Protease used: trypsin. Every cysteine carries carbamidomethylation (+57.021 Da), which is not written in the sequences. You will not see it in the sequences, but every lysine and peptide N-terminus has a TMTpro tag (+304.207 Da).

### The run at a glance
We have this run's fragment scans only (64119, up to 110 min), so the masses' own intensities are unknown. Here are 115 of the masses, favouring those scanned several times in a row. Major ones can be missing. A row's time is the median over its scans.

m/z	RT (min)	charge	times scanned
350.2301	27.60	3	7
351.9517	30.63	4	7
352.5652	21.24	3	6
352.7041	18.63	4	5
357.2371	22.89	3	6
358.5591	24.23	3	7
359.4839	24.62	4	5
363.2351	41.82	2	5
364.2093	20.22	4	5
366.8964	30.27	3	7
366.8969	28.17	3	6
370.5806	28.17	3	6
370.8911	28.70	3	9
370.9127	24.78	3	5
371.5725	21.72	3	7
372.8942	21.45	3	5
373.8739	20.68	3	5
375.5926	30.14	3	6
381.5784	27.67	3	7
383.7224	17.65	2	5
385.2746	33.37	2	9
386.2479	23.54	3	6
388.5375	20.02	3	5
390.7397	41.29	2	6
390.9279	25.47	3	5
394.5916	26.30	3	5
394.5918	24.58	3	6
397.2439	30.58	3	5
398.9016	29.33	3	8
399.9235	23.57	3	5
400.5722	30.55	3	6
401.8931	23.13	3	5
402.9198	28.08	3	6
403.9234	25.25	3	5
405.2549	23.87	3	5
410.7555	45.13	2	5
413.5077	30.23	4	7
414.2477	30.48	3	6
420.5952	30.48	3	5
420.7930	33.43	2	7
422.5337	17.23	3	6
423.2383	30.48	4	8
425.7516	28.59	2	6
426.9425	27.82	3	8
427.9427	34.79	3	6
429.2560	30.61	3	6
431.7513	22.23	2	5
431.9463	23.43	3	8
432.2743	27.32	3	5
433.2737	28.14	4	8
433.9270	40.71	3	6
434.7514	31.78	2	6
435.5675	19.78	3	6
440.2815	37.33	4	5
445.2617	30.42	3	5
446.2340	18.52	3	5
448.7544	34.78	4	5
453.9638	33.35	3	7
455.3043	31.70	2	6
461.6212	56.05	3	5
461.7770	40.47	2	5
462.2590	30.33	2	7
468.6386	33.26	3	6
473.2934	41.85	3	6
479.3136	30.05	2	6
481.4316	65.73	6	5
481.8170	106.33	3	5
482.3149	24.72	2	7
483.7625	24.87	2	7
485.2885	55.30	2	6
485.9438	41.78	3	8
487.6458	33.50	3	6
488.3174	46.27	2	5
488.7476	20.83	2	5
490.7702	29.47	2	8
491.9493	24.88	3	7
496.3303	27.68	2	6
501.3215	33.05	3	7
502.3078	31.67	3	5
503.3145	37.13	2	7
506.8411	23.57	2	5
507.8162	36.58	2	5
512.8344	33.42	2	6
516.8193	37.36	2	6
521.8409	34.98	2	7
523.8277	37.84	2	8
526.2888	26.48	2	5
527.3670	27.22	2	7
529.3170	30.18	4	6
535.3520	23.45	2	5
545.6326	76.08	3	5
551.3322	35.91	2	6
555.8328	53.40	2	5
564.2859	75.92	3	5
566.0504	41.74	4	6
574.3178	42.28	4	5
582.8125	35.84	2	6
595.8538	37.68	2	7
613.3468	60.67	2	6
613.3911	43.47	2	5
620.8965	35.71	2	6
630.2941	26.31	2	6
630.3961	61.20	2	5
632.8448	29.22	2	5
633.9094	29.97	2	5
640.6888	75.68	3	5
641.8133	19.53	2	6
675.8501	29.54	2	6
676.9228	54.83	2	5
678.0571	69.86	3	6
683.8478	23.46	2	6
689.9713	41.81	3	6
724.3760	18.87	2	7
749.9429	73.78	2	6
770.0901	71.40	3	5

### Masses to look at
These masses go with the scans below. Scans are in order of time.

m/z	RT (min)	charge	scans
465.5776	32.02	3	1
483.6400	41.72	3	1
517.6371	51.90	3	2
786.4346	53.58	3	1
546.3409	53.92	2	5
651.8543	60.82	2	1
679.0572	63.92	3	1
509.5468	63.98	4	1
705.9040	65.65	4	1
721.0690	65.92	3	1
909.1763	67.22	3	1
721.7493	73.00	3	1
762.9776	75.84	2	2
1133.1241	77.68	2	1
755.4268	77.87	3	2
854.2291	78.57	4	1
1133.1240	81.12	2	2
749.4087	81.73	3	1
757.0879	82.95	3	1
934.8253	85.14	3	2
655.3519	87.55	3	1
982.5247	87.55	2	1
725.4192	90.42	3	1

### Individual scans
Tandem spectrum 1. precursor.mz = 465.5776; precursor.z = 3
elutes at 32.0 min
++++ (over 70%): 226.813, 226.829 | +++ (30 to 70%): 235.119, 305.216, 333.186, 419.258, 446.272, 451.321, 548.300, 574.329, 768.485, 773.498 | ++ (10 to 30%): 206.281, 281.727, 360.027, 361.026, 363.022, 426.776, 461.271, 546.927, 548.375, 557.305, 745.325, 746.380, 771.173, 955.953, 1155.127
Top hit: NETGDQLASR
ID confidence: near certain, 99%
Annotated peaks:
- intact tag, 305.216
- y3, 333.186
- b1, 419.258
- y4, 446.272
- b2, 548.300
- y5-NH3, 557.305
- y5, 574.329
- y7, 746.380

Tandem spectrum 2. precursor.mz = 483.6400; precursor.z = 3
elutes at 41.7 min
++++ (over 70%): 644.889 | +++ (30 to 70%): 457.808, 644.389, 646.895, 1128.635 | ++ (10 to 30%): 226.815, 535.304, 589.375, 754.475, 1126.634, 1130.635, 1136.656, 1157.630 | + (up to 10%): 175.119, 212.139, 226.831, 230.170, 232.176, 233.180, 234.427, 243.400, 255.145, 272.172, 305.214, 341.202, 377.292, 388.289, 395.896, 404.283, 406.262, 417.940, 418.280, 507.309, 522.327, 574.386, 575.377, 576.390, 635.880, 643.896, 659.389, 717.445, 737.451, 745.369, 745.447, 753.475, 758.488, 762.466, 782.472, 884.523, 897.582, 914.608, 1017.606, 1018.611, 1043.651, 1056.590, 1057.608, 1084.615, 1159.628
Top hit: TEPLKPR
ID confidence: near certain, 98%
Annotated peaks:
- y1, 175.119
- y2-NH3, 255.145
- y2, 272.172
- intact tag, 305.214
- b1, 406.262
- y5++, 457.808
- a2, 507.309
- y6++, 522.327
- b2, 535.304
- b5++, 589.375
- a4, 717.445
- b4, 745.447
- y5-NH3, 897.582
- y5, 914.608
- y6, 1043.651

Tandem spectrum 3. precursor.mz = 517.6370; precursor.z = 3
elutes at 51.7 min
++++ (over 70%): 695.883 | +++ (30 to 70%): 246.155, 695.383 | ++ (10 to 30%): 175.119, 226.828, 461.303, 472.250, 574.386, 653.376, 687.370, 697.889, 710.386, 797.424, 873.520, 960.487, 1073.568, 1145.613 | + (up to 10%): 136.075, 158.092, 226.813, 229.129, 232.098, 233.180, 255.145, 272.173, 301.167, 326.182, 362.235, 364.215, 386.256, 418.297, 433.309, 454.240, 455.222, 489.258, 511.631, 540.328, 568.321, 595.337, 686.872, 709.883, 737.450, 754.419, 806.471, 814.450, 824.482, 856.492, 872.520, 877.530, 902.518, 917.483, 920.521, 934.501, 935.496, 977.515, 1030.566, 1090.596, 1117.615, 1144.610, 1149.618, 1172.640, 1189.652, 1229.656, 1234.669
Top hit: GVLYSVRPEAR
ID confidence: near certain, 99%
Annotated peaks:
- Y immonium, 136.075
- y1-NH3, 158.092
- y1, 175.119
- y2-NH3, 229.129
- y2, 246.155
- b1, 362.235
- y6++, 364.215
- a2, 433.309
- y4-H2O, 454.240
- y4-NH3, 455.222
- b2, 461.303
- y4, 472.250
- y8++, 489.258
- precursor-H2O+++, 511.631
- b7++, 540.328
- b3, 574.386
- y10++, 595.337
- b9++, 653.376
- y6-NH3, 710.386
- b4, 737.450
- y7-NH3, 797.424
- b5-H2O, 806.471
- y7, 814.450
- b5, 824.482
- y8-NH3, 960.487
- y8, 977.515
- y9-NH3, 1073.568
- y9, 1090.596
- y10-NH3, 1172.640

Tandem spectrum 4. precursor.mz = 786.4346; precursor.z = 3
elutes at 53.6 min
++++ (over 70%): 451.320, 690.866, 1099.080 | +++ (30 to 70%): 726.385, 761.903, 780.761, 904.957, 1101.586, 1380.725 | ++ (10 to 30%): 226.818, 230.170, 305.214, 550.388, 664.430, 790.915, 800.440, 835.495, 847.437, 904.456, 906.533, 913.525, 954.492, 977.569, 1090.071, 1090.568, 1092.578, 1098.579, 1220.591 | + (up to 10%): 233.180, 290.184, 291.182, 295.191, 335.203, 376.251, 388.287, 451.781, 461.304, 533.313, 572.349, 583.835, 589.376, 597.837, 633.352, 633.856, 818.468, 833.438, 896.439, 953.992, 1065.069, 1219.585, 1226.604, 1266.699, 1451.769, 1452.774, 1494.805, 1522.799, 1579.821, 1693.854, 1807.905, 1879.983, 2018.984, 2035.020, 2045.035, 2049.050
Top hit: AGRPMIYTADAAGNNVK
ID confidence: near certain, 99%
Annotated peaks:
- b3++, 295.191
- intact tag, 305.214
- b4-NH3++, 335.203
- b1, 376.251
- y1, 451.320
- y2, 550.388
- b3-NH3, 572.349
- b3, 589.376
- b8++, 597.837
- b9++, 633.352
- b9++ isotope, 633.856
- y3, 664.430
- b10++, 690.866
- b11++, 726.385
- b12++, 761.903
- precursor-NH3+++, 780.761
- b5-NH3, 800.440
- y5-NH3, 818.468
- y5, 835.495
- b14++, 847.437
- b15++, 904.456
- b15++ isotope, 904.957
- y6, 906.533
- b6-NH3, 913.525
- b16++, 953.992
- b16++ isotope, 954.492
- y7, 977.569
- b10, 1380.725
- b11, 1451.769
- b11 isotope, 1452.774
- a12, 1494.805
- b12, 1522.799
- b13, 1579.821
- b14, 1693.854
- b15, 1807.905

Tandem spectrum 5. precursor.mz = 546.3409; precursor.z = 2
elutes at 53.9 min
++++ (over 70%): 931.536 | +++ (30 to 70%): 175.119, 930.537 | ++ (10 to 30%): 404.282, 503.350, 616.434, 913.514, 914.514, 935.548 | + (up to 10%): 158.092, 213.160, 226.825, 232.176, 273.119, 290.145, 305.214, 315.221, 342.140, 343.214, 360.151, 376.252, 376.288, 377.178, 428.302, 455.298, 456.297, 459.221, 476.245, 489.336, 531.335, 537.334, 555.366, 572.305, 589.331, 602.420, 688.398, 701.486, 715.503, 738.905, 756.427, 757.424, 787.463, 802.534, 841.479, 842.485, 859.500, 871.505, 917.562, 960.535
Top hit: VVLVSDR
ID confidence: near certain, 99%
Annotated peaks:
- y1-NH3, 158.092
- y1, 175.119
- y2-NH3, 273.119
- y2, 290.145
- intact tag, 305.214
- y3-NH3, 360.151
- a1, 376.288
- y3, 377.178
- b1, 404.282
- y4-NH3, 459.221
- y4, 476.245
- b2, 503.350
- precursor-H2O++, 537.334
- y5-NH3, 572.305
- y5, 589.331
- b3, 616.434
- y6, 688.398
- b4, 715.503
- b5, 802.534
- b6, 917.562

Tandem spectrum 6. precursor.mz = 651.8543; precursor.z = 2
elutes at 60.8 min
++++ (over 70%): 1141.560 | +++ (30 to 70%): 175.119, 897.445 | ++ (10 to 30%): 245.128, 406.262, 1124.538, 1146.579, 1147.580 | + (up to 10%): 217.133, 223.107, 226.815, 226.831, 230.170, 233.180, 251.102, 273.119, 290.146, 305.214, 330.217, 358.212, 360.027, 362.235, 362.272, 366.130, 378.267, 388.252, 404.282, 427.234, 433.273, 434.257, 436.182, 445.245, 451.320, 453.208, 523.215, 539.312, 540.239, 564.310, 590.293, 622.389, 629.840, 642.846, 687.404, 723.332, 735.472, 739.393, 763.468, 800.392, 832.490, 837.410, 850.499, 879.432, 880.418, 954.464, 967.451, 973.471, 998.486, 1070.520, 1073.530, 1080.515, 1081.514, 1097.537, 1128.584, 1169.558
Top hit: TPFISYDR
ID confidence: near certain, 99%
Annotated peaks:
- y1, 175.119
- y2-NH3, 273.119
- y2, 290.146
- intact tag, 305.214
- internal PFI, 358.212
- internal SYD, 366.130
- a1, 378.267
- b1, 406.262
- y3-NH3, 436.182
- internal PFIS, 445.245
- y3, 453.208
- y4-NH3, 523.215
- y4, 540.239
- a3, 622.389
- precursor-H2O++, 642.846
- internal PFISYD, 723.332
- a4, 735.472
- b4, 763.468
- y6, 800.392
- b5-H2O, 832.490
- b5, 850.499
- y7-H2O, 879.432
- y7-NH3, 880.418
- y7, 897.445
- b7, 1128.584

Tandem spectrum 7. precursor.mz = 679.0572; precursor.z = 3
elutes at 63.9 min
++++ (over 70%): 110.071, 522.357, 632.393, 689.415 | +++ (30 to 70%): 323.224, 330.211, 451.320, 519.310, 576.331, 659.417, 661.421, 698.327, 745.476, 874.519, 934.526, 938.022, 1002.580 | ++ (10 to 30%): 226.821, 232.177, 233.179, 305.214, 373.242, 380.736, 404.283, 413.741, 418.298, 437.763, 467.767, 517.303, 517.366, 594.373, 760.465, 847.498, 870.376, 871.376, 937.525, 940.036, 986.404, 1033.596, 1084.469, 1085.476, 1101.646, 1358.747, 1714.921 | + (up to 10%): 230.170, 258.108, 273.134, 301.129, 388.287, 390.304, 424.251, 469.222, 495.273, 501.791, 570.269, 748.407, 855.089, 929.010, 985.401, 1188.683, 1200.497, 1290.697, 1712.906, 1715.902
Top hit: LVDIEQVSSTHAK
ID confidence: near certain, 99%
Annotated peaks:
- H immonium, 110.071
- internal EQ, 258.108
- intact tag, 305.214
- y3++, 330.211
- y4++, 380.736
- a1, 390.304
- b1, 418.298
- y5++, 424.251
- y1, 451.320
- y6++, 467.767
- y7++, 517.303
- b2, 517.366
- y2, 522.357
- b3, 632.393
- y3, 659.417
- b4, 745.476
- b11-H2O++, 748.407
- y4, 760.465
- y5, 847.498
- b5, 874.519
- y6, 934.526
- b6, 1002.580
- y7, 1033.596
- b7, 1101.646
- b8, 1188.683
- y9, 1290.697
- b10-H2O, 1358.747

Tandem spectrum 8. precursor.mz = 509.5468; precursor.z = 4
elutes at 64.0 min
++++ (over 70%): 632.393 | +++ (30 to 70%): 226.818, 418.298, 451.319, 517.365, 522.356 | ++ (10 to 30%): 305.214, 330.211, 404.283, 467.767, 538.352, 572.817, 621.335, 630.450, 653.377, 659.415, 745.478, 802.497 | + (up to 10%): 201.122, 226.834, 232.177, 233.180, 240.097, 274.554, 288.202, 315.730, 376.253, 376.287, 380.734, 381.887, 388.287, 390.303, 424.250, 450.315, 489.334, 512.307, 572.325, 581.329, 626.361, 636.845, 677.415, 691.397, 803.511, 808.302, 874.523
Same neutral mass as scan 7, at another charge and at about the same time. Shared peaks include scan 7's b5, y1, y2, y3, y3++, y4++, y5++ and y6++.
Top hit: LVDIEQVSSTHAK
ID confidence: near certain, 99%
Annotated peaks:
- intact tag, 305.214
- y3++, 330.211
- y4++, 380.734
- a1, 390.303
- b1, 418.298
- y5++, 424.250
- y1, 451.319
- y6++, 467.767
- b2, 517.365
- y2, 522.356
- y8-H2O++, 572.325
- y8-NH3++, 572.817
- y8++, 581.329
- b3, 632.393
- y9-H2O++, 636.845
- y3, 659.415
- b4, 745.478
- b5, 874.523

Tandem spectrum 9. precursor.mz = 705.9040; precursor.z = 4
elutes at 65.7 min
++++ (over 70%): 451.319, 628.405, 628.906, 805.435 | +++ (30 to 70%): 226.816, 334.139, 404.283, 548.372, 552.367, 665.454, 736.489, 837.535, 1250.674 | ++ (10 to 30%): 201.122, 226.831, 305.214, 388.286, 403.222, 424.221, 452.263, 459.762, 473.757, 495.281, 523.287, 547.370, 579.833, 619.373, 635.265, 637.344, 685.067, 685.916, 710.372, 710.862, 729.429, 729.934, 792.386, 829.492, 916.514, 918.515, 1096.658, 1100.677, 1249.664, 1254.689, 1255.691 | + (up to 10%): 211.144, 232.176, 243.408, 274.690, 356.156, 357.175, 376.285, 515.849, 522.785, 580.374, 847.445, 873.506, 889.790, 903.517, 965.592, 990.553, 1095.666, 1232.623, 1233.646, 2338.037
Top hit: VSQADIASSSLSDPQFKK
ID confidence: near certain, 99%
Annotated peaks:
- intact tag, 305.214
- a1, 376.285
- b1, 404.283
- y1, 451.319
- y3++, 515.849
- b3, 619.373
- y5++, 628.405
- y5++ isotope, 628.906
- y6++, 685.916
- y7++, 729.429
- y7++ isotope, 729.934
- b5, 805.435
- y9++, 829.492
- y11++, 916.514
- b6, 918.515

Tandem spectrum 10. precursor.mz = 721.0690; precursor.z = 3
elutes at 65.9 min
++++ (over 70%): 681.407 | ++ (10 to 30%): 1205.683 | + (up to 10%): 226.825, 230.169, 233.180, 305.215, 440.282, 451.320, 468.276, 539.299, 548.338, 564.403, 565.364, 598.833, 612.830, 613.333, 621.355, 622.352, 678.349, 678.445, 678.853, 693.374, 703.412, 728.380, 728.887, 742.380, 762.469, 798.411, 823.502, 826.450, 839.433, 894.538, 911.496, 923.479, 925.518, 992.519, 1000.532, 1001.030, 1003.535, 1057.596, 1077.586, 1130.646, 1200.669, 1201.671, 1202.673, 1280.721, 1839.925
Top hit: RETLSGEFMQINK
ID confidence: very likely, 90%
Annotated peaks:
- intact tag, 305.215
- y1, 451.320
- b7++, 539.299
- y2-NH3, 548.338
- y2, 565.364
- b8++, 612.830
- b8++ isotope, 613.333
- b9++, 678.349
- y3, 678.445
- b10++, 742.380
- b7, 1077.586

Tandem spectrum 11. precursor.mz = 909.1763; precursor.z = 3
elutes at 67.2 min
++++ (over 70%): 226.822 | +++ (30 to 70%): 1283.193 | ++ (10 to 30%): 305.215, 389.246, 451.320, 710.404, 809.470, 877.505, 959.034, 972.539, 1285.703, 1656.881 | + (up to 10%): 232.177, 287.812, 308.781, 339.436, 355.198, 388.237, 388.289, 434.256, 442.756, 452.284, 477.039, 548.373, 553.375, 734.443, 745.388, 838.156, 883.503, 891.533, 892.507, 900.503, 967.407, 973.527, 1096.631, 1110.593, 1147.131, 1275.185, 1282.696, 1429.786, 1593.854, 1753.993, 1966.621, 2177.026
Top hit: ELYVYPGGKHELINDTIR
ID confidence: very likely, 90%
Annotated peaks:
- intact tag, 305.215
- y3, 389.246
- b1, 434.256
- b3, 710.404
- b4, 809.470
- y13++, 877.505
- y14++, 959.034
- b5, 972.539
- y8, 973.527
- y9, 1110.593
- y13, 1753.993

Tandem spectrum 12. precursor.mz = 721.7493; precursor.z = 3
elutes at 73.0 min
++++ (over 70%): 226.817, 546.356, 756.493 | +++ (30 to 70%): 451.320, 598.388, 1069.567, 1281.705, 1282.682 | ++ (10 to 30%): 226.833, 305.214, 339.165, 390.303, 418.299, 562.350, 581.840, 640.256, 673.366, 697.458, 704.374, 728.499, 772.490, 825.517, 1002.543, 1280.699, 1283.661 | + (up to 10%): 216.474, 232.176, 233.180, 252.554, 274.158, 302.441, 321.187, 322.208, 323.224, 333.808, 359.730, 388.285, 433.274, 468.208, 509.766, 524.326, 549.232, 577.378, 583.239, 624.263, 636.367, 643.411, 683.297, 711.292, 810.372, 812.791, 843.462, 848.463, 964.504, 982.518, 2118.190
Top hit: LQPLPPQEDGSVFK
ID confidence: near certain, 99%
Annotated peaks:
- intact tag, 305.214
- a1, 390.303
- b1, 418.299
- y1, 451.320
- b2, 546.356
- y2, 598.388
- internal PPQEDG, 624.263
- b3, 643.411
- y3, 697.458
- y10++, 704.374
- a4, 728.499
- b4, 756.493

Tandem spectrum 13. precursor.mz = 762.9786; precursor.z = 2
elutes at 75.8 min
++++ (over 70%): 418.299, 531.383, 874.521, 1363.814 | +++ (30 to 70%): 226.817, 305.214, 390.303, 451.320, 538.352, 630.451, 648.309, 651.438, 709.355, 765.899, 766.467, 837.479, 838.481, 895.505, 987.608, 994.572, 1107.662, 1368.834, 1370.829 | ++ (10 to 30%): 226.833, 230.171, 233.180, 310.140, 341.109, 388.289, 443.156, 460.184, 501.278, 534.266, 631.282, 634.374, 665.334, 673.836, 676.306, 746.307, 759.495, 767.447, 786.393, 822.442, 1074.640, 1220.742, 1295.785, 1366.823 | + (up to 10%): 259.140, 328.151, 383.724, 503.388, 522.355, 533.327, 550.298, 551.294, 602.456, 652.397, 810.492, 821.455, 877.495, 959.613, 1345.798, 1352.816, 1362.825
Top hit: LLVEDISK
ID confidence: near certain, 99%
Annotated peaks:
- intact tag, 305.214
- a1, 390.303
- b1, 418.299
- y1, 451.320
- a2, 503.388
- b2, 531.383
- y2, 538.352
- a3, 602.456
- b3, 630.451
- y3, 651.438
- b4, 759.495
- y4, 766.467
- b5, 874.521
- y5-H2O, 877.495
- y5, 895.505
- a6, 959.613
- b6, 987.608
- y6, 994.572
- b7, 1074.640
- y7, 1107.662

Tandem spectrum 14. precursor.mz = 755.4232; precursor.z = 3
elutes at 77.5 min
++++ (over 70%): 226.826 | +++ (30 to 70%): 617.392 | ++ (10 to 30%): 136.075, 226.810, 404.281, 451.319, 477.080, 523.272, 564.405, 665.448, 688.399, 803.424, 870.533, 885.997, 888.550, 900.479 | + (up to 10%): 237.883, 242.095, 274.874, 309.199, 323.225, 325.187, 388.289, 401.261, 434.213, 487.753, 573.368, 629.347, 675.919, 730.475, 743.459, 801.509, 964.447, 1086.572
Top hit: VVNIASYQVSPNDVVSIR
ID confidence: very likely, 90%
Annotated peaks:
- Y immonium, 136.075
- b1, 404.281
- y5, 573.368
- b3, 617.392
- y6, 688.399
- b4, 730.475
- b5, 801.509
- b6-H2O, 870.533
- b6, 888.550

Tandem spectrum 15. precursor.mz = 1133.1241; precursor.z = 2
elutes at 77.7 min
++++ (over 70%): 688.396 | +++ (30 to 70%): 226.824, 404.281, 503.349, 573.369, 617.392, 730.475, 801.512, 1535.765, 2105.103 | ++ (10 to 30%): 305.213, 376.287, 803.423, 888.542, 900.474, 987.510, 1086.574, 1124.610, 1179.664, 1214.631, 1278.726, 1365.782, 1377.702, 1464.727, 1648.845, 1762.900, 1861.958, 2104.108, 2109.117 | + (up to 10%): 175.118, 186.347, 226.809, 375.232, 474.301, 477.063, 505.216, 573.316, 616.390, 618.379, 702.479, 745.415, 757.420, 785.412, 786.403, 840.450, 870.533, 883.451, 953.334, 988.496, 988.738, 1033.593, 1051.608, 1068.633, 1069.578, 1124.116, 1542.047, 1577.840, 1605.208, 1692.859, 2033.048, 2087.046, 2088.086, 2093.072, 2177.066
Compared with scan 14, the neutral mass is about 0.99 Da heavier. Shared peaks include that scan's b1, b3, b4, b5, b6, y5 and y6.
Top hit: VVNIASYQVSPN[Deamidated]DVVSIR
ID confidence: near certain, 99%
Annotated peaks:
- y1, 175.118
- intact tag, 305.213
- y3, 375.232
- a1, 376.287
- b1, 404.281
- y4, 474.301
- b2, 503.349
- y5, 573.369
- b3, 617.392
- y6, 688.396
- a4, 702.479
- b4, 730.475
- y7-H2O, 785.412
- y7-NH3, 786.403
- b5, 801.512
- y7, 803.423
- b6-H2O, 870.533
- y8-NH3, 883.451
- b6, 888.542
- y8, 900.474
- y9, 987.510
- b7-H2O, 1033.593
- b7, 1051.608
- y10, 1086.574
- precursor-H2O++, 1124.116
- precursor-NH3++, 1124.610
- b8, 1179.664
- y11, 1214.631
- b9, 1278.726
- y12, 1377.702
- y13, 1464.727
- y14, 1535.765
- b12, 1577.840
- y15, 1648.845
- b13, 1692.859
- y16, 1762.900
- y17, 1861.958

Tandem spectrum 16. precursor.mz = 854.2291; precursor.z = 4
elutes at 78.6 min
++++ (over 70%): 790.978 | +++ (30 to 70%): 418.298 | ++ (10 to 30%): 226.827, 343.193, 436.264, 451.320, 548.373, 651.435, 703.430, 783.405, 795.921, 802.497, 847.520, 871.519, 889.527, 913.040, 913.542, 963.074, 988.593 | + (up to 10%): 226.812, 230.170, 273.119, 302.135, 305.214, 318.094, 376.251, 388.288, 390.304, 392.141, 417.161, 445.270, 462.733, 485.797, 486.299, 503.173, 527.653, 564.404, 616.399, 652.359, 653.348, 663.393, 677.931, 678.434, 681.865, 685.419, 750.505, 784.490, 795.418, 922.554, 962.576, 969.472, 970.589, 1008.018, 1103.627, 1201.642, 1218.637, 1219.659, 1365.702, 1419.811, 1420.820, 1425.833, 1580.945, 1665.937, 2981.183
Top hit: IPTSVSVDDSGQVMIPEKGDVSLK
ID confidence: near certain, 99%
Annotated peaks:
- internal SGQ, 273.119
- internal SVD, 302.135
- intact tag, 305.214
- internal DDS, 318.094
- a1, 390.304
- internal SVDD, 417.161
- b1, 418.298
- y1, 451.320
- y9+++, 527.653
- y2, 564.404
- b3, 616.399
- y3, 651.435
- y7++, 677.931
- y7++ isotope, 678.434
- b4-H2O, 685.419
- b4, 703.430
- y4, 750.505
- b5-H2O, 784.490
- y9++, 790.978
- b5, 802.497
- y10++, 847.520
- b6-H2O, 871.519
- b6, 889.527
- y11++, 913.040
- y11++ isotope, 913.542
- y6, 922.554
- y12++, 962.576
- y12++ isotope, 963.074
- b7-H2O, 970.589
- b7, 988.593
- b8, 1103.627
- y9, 1580.945

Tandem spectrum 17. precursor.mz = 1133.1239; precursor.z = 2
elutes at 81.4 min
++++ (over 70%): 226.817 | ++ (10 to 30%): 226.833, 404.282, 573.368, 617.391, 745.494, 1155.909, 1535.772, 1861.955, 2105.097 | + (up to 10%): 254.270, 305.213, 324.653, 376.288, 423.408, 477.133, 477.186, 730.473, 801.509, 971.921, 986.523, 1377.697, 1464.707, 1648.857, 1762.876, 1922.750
Same precursor as scan 15, but 4 min later. A modification may sit on another residue here, which would move the fragments between the two sites. The peaks in common include scan 15's b5, y5, y12, y13, y14, y15, y16 and y17.
Top hit: VVNIASYQ[Deamidated]VSPNDVVSIR
ID confidence: likely, 80%
Could also be: VVNIASYQVSPN[Deamidated]DVVSIR - long shot, 5%
Positional isomers that this scan does not fully resolve.
Annotated peaks, assuming the first:
- intact tag, 305.213
- a1, 376.288
- b1, 404.282
- y5, 573.368
- b3, 617.391
- b4, 730.473
- b5, 801.509
- y9, 986.523
- y12, 1377.697
- y13, 1464.707
- y14, 1535.772
- y15, 1648.857
- y16, 1762.876
- y17, 1861.955

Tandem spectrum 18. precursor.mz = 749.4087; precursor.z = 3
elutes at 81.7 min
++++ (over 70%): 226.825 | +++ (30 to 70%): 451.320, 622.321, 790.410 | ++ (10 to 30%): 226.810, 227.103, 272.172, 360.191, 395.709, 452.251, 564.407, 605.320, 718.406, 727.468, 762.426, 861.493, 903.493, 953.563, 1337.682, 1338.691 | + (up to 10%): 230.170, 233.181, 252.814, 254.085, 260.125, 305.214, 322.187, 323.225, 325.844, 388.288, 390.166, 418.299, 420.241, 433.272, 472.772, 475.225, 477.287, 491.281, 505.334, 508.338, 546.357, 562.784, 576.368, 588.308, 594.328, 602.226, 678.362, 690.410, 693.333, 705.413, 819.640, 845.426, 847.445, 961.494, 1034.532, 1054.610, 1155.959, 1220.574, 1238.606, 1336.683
Top hit: DAMPAIMSATPEYIK
ID confidence: near certain, 99%
Annotated peaks:
- internal SAT, 260.125
- intact tag, 305.214
- internal PEY, 390.166
- b1, 420.241
- y1, 451.320
- y5++, 477.287
- b2, 491.281
- y2, 564.407
- a3, 594.328
- b3, 622.321
- y3, 727.468
- b5, 790.410
- b6, 903.493
- y5, 953.563
- b7, 1034.532
- y6, 1054.610
Likely interfering peptide: TVAEGVTEYM[Oxidation]AWLNRDA [z=3] - y4 475.225, b2 505.334, b3 576.368, y5 588.308, b4 705.413, y7 845.426

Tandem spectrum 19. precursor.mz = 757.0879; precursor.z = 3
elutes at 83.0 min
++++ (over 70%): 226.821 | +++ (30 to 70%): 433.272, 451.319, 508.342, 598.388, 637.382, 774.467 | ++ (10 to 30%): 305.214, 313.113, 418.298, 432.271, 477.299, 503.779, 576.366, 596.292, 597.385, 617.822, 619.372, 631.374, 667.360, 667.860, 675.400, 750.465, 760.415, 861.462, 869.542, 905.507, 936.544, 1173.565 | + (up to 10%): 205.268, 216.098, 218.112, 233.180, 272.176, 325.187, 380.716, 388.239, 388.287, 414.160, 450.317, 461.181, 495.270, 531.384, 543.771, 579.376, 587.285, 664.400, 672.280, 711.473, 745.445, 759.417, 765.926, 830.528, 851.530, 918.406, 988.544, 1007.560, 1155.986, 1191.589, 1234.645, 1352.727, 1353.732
Top hit: IEAGVMTNNVWLEGK
ID confidence: near certain, 99%
Annotated peaks:
- intact tag, 305.214
- b1, 418.298
- y1, 451.319
- internal MTNN, 461.181
- y2, 508.342
- y3-H2O, 619.372
- y3, 637.382
- b4, 675.400
- y4, 750.465
- b5, 774.467
- b6, 905.507
- y5, 936.544
- b7-H2O, 988.544
- b9, 1234.645

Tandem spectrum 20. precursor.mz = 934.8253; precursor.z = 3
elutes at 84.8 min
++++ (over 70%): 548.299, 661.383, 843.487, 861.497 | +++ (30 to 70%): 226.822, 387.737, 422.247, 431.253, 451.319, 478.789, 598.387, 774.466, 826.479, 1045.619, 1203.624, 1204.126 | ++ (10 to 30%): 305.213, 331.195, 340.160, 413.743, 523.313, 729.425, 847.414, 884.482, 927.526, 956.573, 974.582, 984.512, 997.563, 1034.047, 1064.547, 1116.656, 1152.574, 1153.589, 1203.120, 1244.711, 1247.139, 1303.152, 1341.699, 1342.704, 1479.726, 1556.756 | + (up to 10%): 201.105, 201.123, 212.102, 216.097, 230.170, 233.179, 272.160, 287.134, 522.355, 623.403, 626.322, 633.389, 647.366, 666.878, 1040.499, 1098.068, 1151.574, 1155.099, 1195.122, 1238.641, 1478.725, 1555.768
Top hit: VNEITEYMDGVHLICTTAK
ID confidence: toss-up, 40%
Could also be: VNEIETYMDGVHLICTTAK - long shot, 35%
The order of two neighbouring residues is in doubt.
Annotated peaks, assuming the first:
- intact tag, 305.213
- y1, 451.319
- y2, 522.355
- y3, 623.403
- b3, 647.366
- b5-H2O, 843.487
- b5, 861.497
- y5, 884.482
- y6, 997.563
- b11, 1555.768

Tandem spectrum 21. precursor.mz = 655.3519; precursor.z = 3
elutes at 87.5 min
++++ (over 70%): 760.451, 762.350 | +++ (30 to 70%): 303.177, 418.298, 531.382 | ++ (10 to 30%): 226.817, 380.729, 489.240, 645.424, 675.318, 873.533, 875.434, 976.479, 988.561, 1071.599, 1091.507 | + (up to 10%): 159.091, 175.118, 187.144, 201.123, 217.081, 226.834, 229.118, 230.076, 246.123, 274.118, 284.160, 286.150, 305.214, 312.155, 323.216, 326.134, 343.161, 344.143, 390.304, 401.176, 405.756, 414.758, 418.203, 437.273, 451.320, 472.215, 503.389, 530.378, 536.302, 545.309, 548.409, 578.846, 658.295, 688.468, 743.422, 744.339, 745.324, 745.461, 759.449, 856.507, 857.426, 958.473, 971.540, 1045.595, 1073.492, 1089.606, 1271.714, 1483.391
Top hit: LLNDLDTLSWADQR
ID confidence: near certain, 99%
Annotated peaks:
- W immonium, 159.091
- y1, 175.118
- internal LS, 201.123
- internal DT, 217.081
- internal DL, 229.118
- internal ND, 230.076
- internal SW-CO, 246.123
- internal SW, 274.118
- y2-NH3, 286.150
- y2, 303.177
- intact tag, 305.214
- internal LND, 343.161
- internal DLD, 344.143
- a1, 390.304
- y3-NH3, 401.176
- y3, 418.203
- b1, 418.298
- y4-NH3, 472.215
- y4, 489.240
- a2, 503.389
- b2, 531.382
- b3, 645.424
- y5-NH3, 658.295
- y5, 675.318
- b4-NH3, 743.422
- y6-H2O, 744.339
- y6-NH3, 745.324
- b4, 760.451
- y6, 762.350
- b5-NH3, 856.507
- y7-H2O, 857.426
- b5, 873.533
- y7, 875.434
- y8-H2O, 958.473
- b6-NH3, 971.540
- y8, 976.479
- b6, 988.561
- b7-H2O, 1071.599
- y9-H2O, 1073.492
- b7, 1089.606
- y9, 1091.507
- b9-H2O, 1271.714

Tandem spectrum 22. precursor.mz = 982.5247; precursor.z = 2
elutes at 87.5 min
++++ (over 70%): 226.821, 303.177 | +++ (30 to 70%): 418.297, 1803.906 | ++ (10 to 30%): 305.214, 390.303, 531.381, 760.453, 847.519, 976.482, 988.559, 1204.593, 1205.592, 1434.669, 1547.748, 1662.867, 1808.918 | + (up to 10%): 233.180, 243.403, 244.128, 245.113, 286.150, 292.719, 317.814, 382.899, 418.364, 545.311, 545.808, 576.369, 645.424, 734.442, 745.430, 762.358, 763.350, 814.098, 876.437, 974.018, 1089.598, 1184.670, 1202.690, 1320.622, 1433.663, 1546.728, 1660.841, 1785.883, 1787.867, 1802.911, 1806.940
Same neutral mass as scan 21, at another charge and at about the same time. Shared peaks include scan 21's b2, b3, b4, b6, b7, y2, y6 and y8.
Top hit: LLNDLDTLSWADQR
ID confidence: near certain, 99%
Annotated peaks:
- y2-NH3, 286.150
- y2, 303.177
- intact tag, 305.214
- a1, 390.303
- b1, 418.297
- b2, 531.381
- b3, 645.424
- b4, 760.453
- y6, 762.358
- y8, 976.482
- b6, 988.559
- b7, 1089.598
- b8, 1202.690
- y10, 1204.593
- y12, 1433.663
- y12 isotope, 1434.669

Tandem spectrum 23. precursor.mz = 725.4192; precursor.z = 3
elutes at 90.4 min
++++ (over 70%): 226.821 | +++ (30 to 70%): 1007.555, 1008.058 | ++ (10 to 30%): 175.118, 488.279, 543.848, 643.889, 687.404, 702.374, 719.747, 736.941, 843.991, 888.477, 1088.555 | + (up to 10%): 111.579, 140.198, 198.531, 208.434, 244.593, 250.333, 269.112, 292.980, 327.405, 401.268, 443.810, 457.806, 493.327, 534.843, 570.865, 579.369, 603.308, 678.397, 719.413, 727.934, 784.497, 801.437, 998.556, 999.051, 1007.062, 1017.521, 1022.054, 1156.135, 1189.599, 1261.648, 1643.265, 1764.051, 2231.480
Top hit: RLGVALATAESVVDAIER
ID confidence: near certain, 99%
Annotated peaks:
- y1, 175.118
- b5++, 401.268
- b6++, 457.806
- y4, 488.279
- b7++, 493.327
- b8-H2O++, 534.843
- b8++, 543.848
- b9-NH3++, 570.865
- b9++, 579.369
- y5, 603.308
- b10++, 643.889
- b11-H2O++, 678.397
- b11++, 687.404
- y6, 702.374
- precursor-H2O+++, 719.413
- precursor-NH3+++, 719.747
- b12-H2O++, 727.934
- b12++, 736.941
- b5-NH3, 784.497
- y7, 801.437
- b14++, 843.991
- y8, 888.477
- y9, 1017.521
- y10, 1088.555
- y11, 1189.599

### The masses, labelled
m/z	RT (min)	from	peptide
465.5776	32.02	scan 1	NETGDQLASR
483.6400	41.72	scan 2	TEPLKPR
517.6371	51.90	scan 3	GVLYSVRPEAR
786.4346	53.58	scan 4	AGRPMIYTADAAGNNVK
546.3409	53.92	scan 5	VVLVSDR
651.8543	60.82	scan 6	TPFISYDR
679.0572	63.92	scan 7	LVDIEQVSSTHAK
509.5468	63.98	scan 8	LVDIEQVSSTHAK
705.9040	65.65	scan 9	VSQADIASSSLSDPQFKK
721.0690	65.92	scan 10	RETLSGEFMQINK
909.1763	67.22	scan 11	ELYVYPGGKHELINDTIR
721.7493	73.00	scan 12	LQPLPPQEDGSVFK
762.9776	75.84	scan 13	LLVEDISK
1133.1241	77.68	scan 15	VVNIASYQVSPN[Deamidated]DVVSIR
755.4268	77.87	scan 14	VVNIASYQVSPNDVVSIR
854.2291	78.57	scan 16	IPTSVSVDDSGQVMIPEKGDVSLK
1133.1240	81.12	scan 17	VVNIASYQ[Deamidated]VSPNDVVSIR (site uncertain)
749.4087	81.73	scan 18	DAMPAIMSATPEYIK
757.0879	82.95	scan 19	IEAGVMTNNVWLEGK
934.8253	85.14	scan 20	VNEITEYMDGVHLICTTAK (only a guess)
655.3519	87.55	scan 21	LLNDLDTLSWADQR
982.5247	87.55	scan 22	LLNDLDTLSWADQR
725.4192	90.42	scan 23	RLGVALATAESVVDAIER